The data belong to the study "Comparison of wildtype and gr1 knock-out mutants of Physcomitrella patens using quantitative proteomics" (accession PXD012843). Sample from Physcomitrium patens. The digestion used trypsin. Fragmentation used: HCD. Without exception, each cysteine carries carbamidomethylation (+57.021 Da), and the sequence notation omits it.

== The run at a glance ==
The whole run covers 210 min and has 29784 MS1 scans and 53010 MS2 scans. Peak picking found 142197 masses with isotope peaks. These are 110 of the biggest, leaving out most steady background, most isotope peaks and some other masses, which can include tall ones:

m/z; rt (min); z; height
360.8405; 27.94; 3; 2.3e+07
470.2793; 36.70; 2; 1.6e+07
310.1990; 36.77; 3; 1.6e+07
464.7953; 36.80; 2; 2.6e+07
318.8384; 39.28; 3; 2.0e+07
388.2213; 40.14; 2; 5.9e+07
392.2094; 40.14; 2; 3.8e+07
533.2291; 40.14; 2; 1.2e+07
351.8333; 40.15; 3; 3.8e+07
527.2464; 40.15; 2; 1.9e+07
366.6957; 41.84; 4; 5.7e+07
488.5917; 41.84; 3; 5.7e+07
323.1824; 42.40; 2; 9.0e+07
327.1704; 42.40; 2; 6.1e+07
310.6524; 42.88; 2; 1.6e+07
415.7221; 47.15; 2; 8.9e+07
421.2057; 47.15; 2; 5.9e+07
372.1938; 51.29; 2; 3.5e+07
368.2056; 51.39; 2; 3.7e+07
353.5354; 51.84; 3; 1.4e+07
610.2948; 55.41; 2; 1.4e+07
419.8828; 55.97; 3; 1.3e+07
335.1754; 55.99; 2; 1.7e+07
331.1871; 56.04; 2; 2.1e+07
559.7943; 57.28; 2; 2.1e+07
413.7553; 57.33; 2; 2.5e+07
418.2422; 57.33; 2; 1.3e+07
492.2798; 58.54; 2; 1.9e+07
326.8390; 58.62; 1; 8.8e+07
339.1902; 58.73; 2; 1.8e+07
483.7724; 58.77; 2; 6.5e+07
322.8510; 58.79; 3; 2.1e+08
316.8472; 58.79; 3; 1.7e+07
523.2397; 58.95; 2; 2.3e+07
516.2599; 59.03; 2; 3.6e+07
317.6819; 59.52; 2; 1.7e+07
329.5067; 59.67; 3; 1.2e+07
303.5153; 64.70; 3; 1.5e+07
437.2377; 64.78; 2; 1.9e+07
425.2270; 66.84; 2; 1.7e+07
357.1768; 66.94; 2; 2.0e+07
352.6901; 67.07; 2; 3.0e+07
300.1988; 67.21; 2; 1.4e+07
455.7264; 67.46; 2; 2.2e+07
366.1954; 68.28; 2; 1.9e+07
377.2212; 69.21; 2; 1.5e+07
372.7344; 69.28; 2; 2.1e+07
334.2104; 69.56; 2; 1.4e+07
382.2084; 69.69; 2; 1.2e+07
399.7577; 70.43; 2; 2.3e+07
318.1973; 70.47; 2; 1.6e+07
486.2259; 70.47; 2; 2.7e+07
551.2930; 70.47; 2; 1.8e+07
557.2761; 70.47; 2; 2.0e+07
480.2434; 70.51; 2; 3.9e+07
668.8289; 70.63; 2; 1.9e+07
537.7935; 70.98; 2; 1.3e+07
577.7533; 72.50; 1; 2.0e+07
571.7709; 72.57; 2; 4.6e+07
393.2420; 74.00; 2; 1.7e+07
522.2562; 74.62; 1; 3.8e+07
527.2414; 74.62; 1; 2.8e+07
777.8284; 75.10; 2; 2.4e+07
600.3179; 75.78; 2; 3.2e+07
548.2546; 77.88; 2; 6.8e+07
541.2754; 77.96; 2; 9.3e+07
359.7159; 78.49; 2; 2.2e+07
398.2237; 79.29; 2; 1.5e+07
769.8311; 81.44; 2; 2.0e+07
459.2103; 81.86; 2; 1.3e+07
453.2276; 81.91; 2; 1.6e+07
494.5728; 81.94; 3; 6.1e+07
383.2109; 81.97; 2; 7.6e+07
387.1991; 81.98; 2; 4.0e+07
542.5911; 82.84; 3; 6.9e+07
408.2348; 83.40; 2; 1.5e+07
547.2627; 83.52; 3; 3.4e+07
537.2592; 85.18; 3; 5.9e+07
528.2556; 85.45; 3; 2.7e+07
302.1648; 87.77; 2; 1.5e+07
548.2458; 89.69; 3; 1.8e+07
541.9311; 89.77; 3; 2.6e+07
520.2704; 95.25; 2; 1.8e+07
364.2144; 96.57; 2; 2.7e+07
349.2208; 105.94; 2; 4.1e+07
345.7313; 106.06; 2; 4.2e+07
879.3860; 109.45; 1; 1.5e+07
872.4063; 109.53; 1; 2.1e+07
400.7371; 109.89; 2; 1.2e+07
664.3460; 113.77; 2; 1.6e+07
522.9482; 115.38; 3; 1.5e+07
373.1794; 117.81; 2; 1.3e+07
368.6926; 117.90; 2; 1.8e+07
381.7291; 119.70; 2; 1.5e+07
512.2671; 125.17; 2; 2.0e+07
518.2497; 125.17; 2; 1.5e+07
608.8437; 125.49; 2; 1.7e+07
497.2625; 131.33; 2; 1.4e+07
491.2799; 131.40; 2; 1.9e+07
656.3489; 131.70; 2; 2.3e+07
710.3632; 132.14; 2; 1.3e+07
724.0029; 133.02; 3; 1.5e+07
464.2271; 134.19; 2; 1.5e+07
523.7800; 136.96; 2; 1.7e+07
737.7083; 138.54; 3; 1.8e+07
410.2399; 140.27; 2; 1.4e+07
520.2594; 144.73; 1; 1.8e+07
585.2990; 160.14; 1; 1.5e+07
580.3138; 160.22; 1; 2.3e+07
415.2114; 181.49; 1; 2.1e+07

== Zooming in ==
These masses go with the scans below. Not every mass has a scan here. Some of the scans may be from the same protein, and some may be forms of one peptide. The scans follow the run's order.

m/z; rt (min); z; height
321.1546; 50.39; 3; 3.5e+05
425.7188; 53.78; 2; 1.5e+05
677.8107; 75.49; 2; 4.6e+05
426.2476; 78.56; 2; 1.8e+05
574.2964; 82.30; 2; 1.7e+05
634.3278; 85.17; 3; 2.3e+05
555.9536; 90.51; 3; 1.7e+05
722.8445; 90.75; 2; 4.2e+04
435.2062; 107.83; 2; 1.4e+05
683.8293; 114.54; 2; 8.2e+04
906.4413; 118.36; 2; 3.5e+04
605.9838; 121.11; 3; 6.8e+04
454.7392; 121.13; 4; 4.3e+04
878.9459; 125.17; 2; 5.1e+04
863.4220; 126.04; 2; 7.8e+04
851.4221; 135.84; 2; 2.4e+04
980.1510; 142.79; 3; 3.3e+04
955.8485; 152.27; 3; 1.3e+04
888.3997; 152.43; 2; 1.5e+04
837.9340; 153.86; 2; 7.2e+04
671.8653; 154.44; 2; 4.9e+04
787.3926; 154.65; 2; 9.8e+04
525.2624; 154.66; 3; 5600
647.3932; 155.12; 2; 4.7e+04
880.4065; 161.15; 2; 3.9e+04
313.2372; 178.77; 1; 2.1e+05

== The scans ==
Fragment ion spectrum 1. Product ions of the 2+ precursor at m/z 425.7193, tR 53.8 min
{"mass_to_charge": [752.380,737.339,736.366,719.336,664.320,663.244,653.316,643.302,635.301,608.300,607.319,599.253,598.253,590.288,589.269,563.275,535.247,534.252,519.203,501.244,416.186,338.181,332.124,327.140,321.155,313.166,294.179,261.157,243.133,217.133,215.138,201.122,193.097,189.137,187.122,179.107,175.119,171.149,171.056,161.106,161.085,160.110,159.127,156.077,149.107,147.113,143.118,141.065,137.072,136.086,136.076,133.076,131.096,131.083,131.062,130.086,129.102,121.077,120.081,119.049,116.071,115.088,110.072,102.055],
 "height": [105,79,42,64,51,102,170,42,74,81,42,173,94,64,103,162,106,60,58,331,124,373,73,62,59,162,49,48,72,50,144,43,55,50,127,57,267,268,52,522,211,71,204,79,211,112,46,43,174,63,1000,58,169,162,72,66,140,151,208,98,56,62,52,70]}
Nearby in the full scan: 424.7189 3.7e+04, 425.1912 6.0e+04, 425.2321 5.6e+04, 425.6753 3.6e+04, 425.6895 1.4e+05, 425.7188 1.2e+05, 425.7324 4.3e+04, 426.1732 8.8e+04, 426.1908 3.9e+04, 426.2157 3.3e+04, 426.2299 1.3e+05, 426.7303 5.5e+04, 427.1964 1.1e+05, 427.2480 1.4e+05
Proposed peptide: LEEAFNK [25%]
Peak identities: 102.06: Imm-E, 120.08: Imm-F, 129.10: y1-H2O, 130.09: y1-NH3, 147.11: y1, 215.14: a2, 243.13: b2, 261.16: y2, 590.29: b5, 608.30: y5, 719.34: y6-H2O, 737.34: y6

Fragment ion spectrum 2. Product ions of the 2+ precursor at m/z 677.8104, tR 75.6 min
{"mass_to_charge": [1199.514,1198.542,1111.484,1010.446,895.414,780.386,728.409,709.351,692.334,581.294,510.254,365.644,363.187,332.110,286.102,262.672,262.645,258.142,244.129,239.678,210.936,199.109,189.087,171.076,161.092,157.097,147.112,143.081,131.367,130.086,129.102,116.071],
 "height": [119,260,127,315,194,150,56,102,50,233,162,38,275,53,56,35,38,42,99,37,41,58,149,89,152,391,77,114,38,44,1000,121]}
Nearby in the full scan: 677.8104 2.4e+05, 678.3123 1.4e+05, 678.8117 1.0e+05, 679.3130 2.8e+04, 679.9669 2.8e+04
Proposed peptide: GVSTDDAQAFSEK [99%]
Peak identities: 129.10: a2, 130.09: y1-NH3, 147.11: y1, 157.10: b2, 161.09: internal ST-CO, 171.08: internal ST-H2O, 189.09: internal ST, 244.13: b3, 258.14: y2-H2O, 332.11: internal TDD, 363.19: y3, 510.25: y4, 581.29: y5, 709.35: y6, 780.39: y7, 895.41: y8, 1010.45: y9, 1111.48: y10

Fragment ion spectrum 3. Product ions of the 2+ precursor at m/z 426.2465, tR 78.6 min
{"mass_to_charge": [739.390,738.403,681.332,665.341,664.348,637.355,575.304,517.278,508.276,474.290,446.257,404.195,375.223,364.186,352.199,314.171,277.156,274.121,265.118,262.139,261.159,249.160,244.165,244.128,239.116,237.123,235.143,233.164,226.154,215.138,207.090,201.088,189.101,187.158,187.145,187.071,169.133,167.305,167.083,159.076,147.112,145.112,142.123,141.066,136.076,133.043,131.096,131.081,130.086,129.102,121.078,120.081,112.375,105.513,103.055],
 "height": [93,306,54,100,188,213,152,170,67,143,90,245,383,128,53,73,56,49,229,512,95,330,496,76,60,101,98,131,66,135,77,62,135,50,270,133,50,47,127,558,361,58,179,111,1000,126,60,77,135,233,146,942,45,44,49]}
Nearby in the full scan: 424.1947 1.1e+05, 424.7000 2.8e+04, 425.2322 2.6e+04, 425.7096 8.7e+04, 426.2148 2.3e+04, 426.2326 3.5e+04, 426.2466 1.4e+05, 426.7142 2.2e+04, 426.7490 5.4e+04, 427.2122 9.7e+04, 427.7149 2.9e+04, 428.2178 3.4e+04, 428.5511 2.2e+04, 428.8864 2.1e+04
Proposed peptide: ITYVIDK [99%]
Peak identities: 129.10: y1-H2O, 130.09: y1-NH3, 136.08: Imm-Y, 147.11: y1, 187.15: a2, 215.14: b2, 244.13: y2-H2O, 262.14: y2, 364.19: internal TYV, 375.22: y3, 474.29: y4, 637.36: y5, 738.40: y6

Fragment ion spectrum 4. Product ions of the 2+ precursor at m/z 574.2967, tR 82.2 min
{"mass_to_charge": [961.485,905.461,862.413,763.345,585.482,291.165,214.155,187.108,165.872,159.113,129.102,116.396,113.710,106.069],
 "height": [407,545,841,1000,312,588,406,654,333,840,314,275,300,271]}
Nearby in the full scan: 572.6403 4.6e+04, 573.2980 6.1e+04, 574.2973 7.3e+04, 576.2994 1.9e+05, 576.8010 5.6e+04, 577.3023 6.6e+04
Proposed peptide: VSVVEDDISGK [90%]
Peak identities: 129.10: y1-H2O, 159.11: a2, 187.11: b2, 291.17: y3, 763.35: y7, 862.41: y8, 961.49: y9

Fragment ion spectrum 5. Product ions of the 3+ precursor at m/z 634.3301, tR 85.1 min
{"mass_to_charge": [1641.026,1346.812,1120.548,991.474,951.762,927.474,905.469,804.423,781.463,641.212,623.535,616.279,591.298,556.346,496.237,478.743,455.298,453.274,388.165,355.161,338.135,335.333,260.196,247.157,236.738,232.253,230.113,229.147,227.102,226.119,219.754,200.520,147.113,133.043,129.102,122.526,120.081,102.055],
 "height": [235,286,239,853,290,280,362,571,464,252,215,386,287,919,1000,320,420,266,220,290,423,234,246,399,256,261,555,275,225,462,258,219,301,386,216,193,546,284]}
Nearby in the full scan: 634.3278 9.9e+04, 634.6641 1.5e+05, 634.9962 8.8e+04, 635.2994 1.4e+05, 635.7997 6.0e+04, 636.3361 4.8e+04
Proposed peptide: KGVAVTPQEPEM[Oxidation]SAAELK [90%]
Peak identities: 102.06: Imm-E, 129.10: y1-H2O, 147.11: y1, 230.11: internal SAA, 260.20: y2, 355.16: internal PQE, 455.30: b5, 496.24: y9^2+, 556.35: b6, 616.28: y11-NH3^2+, 781.46: b8, 927.47: y9-CH4SO, 991.47: y9

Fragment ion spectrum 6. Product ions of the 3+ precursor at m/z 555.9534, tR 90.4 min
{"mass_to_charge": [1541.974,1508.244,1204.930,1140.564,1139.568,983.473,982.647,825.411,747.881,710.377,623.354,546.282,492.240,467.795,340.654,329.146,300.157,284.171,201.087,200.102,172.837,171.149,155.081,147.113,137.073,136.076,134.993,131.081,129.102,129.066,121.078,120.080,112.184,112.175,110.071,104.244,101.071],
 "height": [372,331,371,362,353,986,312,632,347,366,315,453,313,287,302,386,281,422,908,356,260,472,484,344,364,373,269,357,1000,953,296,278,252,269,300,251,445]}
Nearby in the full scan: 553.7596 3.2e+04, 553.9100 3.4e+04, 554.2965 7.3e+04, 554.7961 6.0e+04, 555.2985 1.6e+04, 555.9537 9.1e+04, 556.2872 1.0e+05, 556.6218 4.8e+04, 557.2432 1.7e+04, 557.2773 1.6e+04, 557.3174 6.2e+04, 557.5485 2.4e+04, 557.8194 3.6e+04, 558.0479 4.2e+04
Proposed peptide: AGAEVVGVSADSPELHK [99%]
Peak identities: 101.07: a2, 110.07: Imm-H, 129.07: b2, 129.10: y1-H2O, 147.11: y1, 200.10: b3, 201.09: internal AE, 284.17: y2, 300.16: internal AEV, 329.15: b4, 492.24: y9^2+, 623.35: y5, 710.38: y6, 825.41: y7, 983.47: y9, 1139.57: y11, 1140.56: b13

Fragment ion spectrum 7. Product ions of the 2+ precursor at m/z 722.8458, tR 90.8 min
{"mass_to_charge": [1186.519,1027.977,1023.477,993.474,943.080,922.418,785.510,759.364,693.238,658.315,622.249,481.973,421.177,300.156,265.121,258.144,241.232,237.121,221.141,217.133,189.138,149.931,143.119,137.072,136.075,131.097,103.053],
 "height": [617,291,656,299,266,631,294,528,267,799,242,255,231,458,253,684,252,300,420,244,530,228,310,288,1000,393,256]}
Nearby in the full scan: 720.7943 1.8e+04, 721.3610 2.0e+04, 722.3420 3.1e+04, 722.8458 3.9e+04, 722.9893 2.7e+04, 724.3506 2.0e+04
Proposed peptide: SGIYTYTPEQER picked at isotope +1 [90%]
Peak identities: 136.08: Imm-Y, 258.14: b3, 658.32: y5, 759.36: y6, 922.42: y7, 1023.48: y8, 1186.52: y9

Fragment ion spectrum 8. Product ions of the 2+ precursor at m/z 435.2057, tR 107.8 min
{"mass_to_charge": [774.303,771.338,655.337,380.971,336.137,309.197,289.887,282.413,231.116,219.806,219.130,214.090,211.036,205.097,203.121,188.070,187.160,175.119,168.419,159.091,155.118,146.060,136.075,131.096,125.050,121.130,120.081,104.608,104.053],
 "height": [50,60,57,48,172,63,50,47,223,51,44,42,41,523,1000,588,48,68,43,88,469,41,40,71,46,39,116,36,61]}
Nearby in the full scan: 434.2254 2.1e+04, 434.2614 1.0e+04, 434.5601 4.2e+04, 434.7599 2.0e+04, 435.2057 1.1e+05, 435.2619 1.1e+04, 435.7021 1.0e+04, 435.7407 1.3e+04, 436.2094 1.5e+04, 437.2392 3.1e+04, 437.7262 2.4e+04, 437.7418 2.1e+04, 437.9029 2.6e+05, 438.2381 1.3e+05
Proposed peptide: unidentified

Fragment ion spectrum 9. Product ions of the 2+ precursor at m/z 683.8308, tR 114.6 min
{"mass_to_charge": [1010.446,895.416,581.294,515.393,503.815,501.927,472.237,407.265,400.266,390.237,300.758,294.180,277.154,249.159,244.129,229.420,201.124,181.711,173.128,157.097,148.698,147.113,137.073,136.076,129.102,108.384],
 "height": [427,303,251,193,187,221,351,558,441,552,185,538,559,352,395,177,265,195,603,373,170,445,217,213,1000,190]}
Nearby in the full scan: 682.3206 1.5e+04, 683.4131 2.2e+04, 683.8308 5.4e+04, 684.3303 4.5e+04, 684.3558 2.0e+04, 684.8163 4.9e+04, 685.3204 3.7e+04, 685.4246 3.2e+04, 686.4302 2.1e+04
Proposed peptide: GVSLDDAQSFAEK [99%]
Peak identities: 129.10: a2, 147.11: y1, 157.10: b2, 244.13: b3, 472.24: b5, 581.29: y5, 895.42: y8, 1010.45: y9

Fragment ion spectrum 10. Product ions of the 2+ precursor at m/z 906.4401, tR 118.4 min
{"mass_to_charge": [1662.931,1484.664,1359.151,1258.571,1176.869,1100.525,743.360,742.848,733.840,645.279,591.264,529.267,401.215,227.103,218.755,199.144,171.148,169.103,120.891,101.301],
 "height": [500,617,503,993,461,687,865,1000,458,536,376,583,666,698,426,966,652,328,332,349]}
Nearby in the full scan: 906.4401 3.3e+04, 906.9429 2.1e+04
Proposed peptide: VVEPESAEDIVDQPER [90%]
Peak identities: 171.15: a2, 199.14: b2, 227.10: internal EP, 401.22: y3, 529.27: y4, 733.84: y13-H2O^2+, 742.85: y13^2+, 743.36: y6, 1100.53: y9, 1258.57: y11, 1484.66: y13

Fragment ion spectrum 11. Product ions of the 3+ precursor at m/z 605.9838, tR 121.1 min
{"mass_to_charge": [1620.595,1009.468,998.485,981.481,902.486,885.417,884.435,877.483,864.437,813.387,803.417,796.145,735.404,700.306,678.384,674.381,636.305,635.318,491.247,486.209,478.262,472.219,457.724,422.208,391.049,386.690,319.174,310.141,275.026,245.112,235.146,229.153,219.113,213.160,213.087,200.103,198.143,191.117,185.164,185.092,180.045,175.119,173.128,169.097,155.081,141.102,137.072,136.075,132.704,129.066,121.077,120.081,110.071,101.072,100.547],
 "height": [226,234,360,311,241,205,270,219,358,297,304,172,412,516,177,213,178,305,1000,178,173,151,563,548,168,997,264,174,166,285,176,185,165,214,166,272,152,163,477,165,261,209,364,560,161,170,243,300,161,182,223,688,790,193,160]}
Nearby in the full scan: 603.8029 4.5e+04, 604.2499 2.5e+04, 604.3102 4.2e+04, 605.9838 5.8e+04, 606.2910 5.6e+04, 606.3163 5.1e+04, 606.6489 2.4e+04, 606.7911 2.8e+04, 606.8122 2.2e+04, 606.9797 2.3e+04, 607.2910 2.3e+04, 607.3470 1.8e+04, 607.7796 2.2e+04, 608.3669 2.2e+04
Proposed peptide: RYDSIHAAVEESILGR [99%]
Peak identities: 110.07: Imm-H, 136.08: Imm-Y, 175.12: y1, 386.69: b6^2+, 422.21: b7^2+, 457.72: b8^2+, 478.26: y9-H2O^2+, 635.32: b5, 636.31: b11^2+, 674.38: y6, 803.42: y7, 902.49: y8

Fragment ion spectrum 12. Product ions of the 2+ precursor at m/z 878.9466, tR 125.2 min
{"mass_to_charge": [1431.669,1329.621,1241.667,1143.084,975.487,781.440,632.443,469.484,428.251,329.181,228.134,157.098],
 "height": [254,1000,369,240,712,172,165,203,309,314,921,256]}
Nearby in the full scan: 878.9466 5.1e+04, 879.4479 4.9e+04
Proposed peptide: GVAVTPQEPEMSAAELK [90%]
Peak identities: 157.10: b2, 228.13: b3, 428.25: b5, 975.49: y9

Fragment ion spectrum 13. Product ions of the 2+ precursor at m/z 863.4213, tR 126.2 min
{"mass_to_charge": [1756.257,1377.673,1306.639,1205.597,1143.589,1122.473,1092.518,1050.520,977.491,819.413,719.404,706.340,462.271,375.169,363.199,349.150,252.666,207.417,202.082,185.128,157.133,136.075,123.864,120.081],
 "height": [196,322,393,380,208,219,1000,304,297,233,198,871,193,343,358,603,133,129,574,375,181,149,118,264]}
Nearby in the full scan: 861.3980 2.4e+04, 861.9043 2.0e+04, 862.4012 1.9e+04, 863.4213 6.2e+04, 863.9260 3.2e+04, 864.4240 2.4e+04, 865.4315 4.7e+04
Proposed peptide: SNFATIDEETGVVTSR [99%]
Peak identities: 120.08: Imm-F, 202.08: b2, 349.15: b3, 363.20: y3, 462.27: y4, 719.40: y7, 977.49: y9, 1092.52: y10, 1205.60: y11, 1306.64: y12, 1377.67: y13

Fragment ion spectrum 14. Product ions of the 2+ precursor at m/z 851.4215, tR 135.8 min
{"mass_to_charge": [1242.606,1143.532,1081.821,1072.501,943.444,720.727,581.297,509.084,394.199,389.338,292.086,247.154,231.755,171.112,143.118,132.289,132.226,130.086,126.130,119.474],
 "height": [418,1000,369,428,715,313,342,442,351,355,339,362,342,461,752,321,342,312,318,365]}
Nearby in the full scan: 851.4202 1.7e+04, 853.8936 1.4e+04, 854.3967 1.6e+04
Proposed peptide: AVSTTVAESFQGFTEK [90%]
Peak identities: 130.09: y1-NH3, 143.12: a2, 171.11: b2, 581.30: y5, 943.44: y8, 1072.50: y9, 1143.53: y10, 1242.61: y11

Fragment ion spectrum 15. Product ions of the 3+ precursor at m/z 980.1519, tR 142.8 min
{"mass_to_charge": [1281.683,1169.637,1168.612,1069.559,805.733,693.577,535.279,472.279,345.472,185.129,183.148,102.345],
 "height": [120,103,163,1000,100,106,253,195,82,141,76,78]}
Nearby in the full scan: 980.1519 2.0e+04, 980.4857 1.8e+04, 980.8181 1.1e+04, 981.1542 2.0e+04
Proposed peptide: ALASEENTTEGPGQGTNIVPLDSNAPDLK [60%]
Peak identities: 185.13: b2, 472.28: y4, 535.28: y10^2+, 1069.56: y10, 1168.61: y11, 1281.68: y12

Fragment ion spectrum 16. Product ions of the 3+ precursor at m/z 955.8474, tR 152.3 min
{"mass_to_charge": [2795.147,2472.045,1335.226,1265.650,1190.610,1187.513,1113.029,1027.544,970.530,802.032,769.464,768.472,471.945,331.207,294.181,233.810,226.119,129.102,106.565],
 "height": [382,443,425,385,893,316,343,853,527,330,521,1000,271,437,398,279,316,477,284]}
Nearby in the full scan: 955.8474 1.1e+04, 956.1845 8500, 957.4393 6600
Proposed peptide: KPGEAQPQLEVSPITVYGSDPQLVVGR picked at isotope +1 [55%]
Peak identities: 226.12: internal QP, 331.21: y3, 768.47: y7, 970.53: y9, 1027.54: y10, 1190.61: y11

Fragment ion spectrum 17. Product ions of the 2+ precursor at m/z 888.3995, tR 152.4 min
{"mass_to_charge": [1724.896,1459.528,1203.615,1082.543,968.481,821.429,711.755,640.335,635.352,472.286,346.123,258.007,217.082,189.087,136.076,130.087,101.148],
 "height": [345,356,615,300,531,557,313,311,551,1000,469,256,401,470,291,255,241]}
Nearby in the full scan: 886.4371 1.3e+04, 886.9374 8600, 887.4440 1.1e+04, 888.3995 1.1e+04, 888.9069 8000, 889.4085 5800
Proposed peptide: SEEYGEIM[Oxidation]WYPSLR [90%]
Peak identities: 136.08: Imm-Y, 189.09: a2, 217.08: b2, 346.12: b3, 472.29: y4, 635.35: y5, 821.43: y6, 968.48: y7, 1203.62: y10-CH4SO

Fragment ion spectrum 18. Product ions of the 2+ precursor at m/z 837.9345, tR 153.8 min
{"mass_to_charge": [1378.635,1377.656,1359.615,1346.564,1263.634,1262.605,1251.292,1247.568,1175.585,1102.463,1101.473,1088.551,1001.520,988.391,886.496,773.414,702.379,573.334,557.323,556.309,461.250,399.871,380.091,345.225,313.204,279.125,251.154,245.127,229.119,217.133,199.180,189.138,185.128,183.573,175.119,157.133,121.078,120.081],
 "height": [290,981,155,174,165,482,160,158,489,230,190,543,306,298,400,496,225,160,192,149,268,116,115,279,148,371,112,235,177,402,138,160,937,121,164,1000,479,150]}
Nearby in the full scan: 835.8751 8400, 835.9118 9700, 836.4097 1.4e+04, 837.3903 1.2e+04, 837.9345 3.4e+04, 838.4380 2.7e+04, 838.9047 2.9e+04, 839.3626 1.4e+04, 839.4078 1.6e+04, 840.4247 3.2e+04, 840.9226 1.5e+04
Proposed peptide: ALIDSSSDLAEEVGIR [99%]
Peak identities: 157.13: a2, 175.12: y1, 185.13: b2, 229.12: internal ID, 345.23: y3, 556.31: y5-NH3, 573.33: y5, 702.38: y6, 773.41: y7, 886.50: y8, 1001.52: y9, 1088.55: y10, 1175.59: y11, 1262.61: y12, 1359.62: y13-H2O, 1377.66: y13

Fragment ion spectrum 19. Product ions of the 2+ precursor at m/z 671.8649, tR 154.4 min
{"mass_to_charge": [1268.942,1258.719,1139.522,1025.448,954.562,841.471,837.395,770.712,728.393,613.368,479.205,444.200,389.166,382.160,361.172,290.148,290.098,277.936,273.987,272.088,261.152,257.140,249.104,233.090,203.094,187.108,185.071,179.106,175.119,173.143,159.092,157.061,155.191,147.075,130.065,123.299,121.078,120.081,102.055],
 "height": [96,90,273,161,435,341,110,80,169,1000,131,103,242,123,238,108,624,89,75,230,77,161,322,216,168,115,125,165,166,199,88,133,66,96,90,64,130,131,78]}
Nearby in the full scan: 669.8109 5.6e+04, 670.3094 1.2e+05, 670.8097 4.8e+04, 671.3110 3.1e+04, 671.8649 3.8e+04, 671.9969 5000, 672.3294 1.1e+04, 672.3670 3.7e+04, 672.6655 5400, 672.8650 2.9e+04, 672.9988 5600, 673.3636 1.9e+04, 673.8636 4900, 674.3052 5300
Proposed peptide: SSDVLIDPLLDR [99%]
Peak identities: 147.08: a2, 157.06: b2-H2O, 175.12: y1, 272.09: b3-H2O, 290.10: b3, 290.15: y2, 361.17: a4, 389.17: b4, 613.37: y5, 728.39: y6, 841.47: y7, 954.56: y8

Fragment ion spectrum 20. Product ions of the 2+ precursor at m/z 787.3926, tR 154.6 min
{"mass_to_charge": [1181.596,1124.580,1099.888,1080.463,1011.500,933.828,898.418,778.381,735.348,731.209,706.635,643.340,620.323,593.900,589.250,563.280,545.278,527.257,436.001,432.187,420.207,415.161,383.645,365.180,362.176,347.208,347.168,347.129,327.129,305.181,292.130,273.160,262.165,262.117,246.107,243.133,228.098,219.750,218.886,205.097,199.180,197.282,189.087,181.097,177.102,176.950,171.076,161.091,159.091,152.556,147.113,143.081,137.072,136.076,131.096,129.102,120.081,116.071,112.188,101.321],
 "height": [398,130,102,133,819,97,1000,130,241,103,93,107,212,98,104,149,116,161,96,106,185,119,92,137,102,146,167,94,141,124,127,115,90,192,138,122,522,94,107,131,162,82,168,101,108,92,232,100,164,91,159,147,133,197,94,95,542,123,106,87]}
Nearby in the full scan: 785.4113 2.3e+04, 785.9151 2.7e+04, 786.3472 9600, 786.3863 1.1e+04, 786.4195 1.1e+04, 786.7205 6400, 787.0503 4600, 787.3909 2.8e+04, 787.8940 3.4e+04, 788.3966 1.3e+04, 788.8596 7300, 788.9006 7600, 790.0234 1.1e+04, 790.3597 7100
Proposed peptide: STGFGLIYDSIDSAK [99%]
Peak identities: 120.08: Imm-F, 129.10: y1-H2O, 136.08: Imm-Y, 147.11: y1, 161.09: a2, 171.08: b2-H2O, 177.10: internal GF-CO, 189.09: b2, 205.10: internal GF, 228.10: b3-H2O, 246.11: b3, 262.12: internal GFG, 305.18: y3, 420.21: y4, 432.19: b5-H2O, 545.28: b6-H2O, 563.28: b6, 620.32: y6, 735.35: y7, 778.38: precursor-H2O^2+, 898.42: y8, 1011.50: y9, 1124.58: y10, 1181.60: y11

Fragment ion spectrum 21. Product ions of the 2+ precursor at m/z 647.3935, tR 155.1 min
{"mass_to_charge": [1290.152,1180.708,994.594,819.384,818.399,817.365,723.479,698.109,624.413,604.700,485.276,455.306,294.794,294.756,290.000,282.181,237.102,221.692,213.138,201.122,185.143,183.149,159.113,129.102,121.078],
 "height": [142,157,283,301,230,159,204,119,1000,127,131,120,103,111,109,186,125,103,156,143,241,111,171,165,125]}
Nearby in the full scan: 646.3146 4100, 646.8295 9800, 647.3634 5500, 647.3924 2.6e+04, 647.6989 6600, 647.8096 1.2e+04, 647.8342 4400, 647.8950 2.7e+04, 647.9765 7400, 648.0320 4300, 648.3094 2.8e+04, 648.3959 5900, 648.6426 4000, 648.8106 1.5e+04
Proposed peptide: ISVGDVVPPIGLK [90%]
Peak identities: 129.10: y1-H2O, 201.12: b2, 282.18: b3-H2O, 624.41: y6, 723.48: y7, 994.59: y10, 1180.71: y12

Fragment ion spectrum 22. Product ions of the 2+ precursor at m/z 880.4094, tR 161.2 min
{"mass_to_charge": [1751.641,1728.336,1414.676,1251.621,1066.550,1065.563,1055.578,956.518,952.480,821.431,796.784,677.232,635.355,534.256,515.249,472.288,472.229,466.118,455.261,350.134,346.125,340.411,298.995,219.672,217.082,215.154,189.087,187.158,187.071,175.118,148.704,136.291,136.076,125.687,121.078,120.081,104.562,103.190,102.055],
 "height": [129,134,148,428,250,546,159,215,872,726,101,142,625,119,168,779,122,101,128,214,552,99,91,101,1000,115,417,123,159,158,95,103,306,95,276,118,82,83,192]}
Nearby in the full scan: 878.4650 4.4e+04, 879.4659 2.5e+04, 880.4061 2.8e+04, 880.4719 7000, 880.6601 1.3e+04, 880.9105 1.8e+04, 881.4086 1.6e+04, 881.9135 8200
Relative to scan 17, this peptide measures about 15.98 Da lighter. Recurring here: that scan's b2, b3, y4, y5 and y6. Shifted by that mass: scan 17's y7 to 952.48.
Proposed peptide: SEEYGEIMWYPSLR [90%]
Peak identities: 102.06: Imm-E, 136.08: Imm-Y, 175.12: y1, 187.07: internal GE, 189.09: a2, 217.08: b2, 346.13: b3, 350.13: internal EYG, 455.26: y4-NH3, 472.29: y4, 635.36: y5, 677.23: b6-H2O, 821.43: y6, 952.48: y7, 1065.56: y8, 1251.62: y10, 1414.68: y11

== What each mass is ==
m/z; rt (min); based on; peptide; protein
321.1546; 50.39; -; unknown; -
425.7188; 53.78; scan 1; LEEAFNK (only a guess); Enhancer of mRNA-decapping protein 4 WD40 repeat region domain-containing protein (A0A7I4AYQ0), if the peptide is right
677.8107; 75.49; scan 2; GVSTDDAQAFSEK; Rab11/RabA-family small GTPase (A9SJB2)
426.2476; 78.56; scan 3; ITYVIDK; thioredoxin-dependent peroxiredoxin (A0A2K1L1M3)
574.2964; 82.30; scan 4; VSVVEDDISGK; Enhancer of mRNA-decapping protein 4 WD40 repeat region domain-containing protein (A0A7I4AYQ0)
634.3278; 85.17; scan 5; KGVAVTPQEPEM[Oxidation]SAAELK; Uncharacterized protein (A0A2K1KN72)
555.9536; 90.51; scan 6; AGAEVVGVSADSPELHK; thioredoxin-dependent peroxiredoxin (A0A2K1L1M3)
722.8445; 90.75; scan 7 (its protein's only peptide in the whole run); SGIYTYTPEQER picked at isotope +1; peptide-methionine (S)-S-oxide reductase (A9U2S4) (rests on one peptide)
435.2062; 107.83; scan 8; unknown; -
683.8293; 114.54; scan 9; GVSLDDAQSFAEK; a variant or close relative of Rab11/RabA-family small GTPase (A9SJB2)
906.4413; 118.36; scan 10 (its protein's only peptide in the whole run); VVEPESAEDIVDQPER; RNA helicase (A0A2K1L2V1) (rests on one peptide)
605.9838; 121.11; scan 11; RYDSIHAAVEESILGR; Phosphatidic acid phosphatase type 2/haloperoxidase domain-containing protein (A0A2K1KLR3)
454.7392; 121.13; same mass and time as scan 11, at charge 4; RYDSIHAAVEESILGR; Phosphatidic acid phosphatase type 2/haloperoxidase domain-containing protein (A0A2K1KLR3)
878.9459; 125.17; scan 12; GVAVTPQEPEMSAAELK; Uncharacterized protein (A0A2K1KN72)
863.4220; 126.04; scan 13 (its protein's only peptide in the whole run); SNFATIDEETGVVTSR; Metalloenzyme domain-containing protein (A9S3E7) (rests on one peptide)
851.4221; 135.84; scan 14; AVSTTVAESFQGFTEK; Enhancer of mRNA-decapping protein 4 WD40 repeat region domain-containing protein (A0A7I4AYQ0)
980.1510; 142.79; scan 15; ALASEENTTEGPGQGTNIVPLDSNAPDLK (uncertain); Rab11/RabA-family small GTPase (A9SJB2), if the peptide is right
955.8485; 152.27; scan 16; KPGEAQPQLEVSPITVYGSDPQLVVGR picked at isotope +1 (uncertain); Enhancer of mRNA-decapping protein 4 WD40 repeat region domain-containing protein (A0A7I4AYQ0), if the peptide is right
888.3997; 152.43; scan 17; SEEYGEIM[Oxidation]WYPSLR; L-gulonolactone oxidase (A0A2K1KXQ7)
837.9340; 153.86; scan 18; ALIDSSSDLAEEVGIR; Aspartyl aminopeptidase (A0A2K1K2L2)
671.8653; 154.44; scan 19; SSDVLIDPLLDR; Phosphatidic acid phosphatase type 2/haloperoxidase domain-containing protein (A0A2K1KLR3)
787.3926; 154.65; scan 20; STGFGLIYDSIDSAK; a variant or close relative of 40S ribosomal protein S24 (A0A7I4AHF9)
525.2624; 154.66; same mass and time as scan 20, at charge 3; STGFGLIYDSIDSAK; a variant or close relative of 40S ribosomal protein S24 (A0A7I4AHF9)
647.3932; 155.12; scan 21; ISVGDVVPPIGLK; thioredoxin-dependent peroxiredoxin (A0A2K1L1M3)
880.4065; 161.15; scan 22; SEEYGEIMWYPSLR; L-gulonolactone oxidase (A0A2K1KXQ7)
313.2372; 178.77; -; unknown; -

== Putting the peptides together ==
- Scans 2 and 9: 2 peptides of Rab11/RabA-family small GTPase (LOC112292589, A9SJB2) or of its close relatives. Scan 15 may belong here too.
- Scans 3, 6 and 21: 3 peptides of thioredoxin-dependent peroxiredoxin (PHYPA_002718, A0A2K1L1M3). These scans cover residues 117-129, 176-192 and 230-236 of its 263 residues.
- Scans 4 and 14: 2 peptides of Enhancer of mRNA-decapping protein 4 WD40 repeat region domain-containing protein (LOC112292821, A0A7I4AYQ0). These scans cover residues 946-956 and 1232-1247 of its 1544 residues. Scans 1 and 16 may belong here too.
- Scans 5 and 12: 2 peptides of Uncharacterized protein (LOC112281643, A0A2K1KN72). These scans cover residues 78-95 of its 186 residues.
- Scans 11 and 19: 2 peptides of Phosphatidic acid phosphatase type 2/haloperoxidase domain-containing protein (LOC112281454, A0A2K1KLR3). These scans cover residues 100-111 and 392-407 of its 471 residues.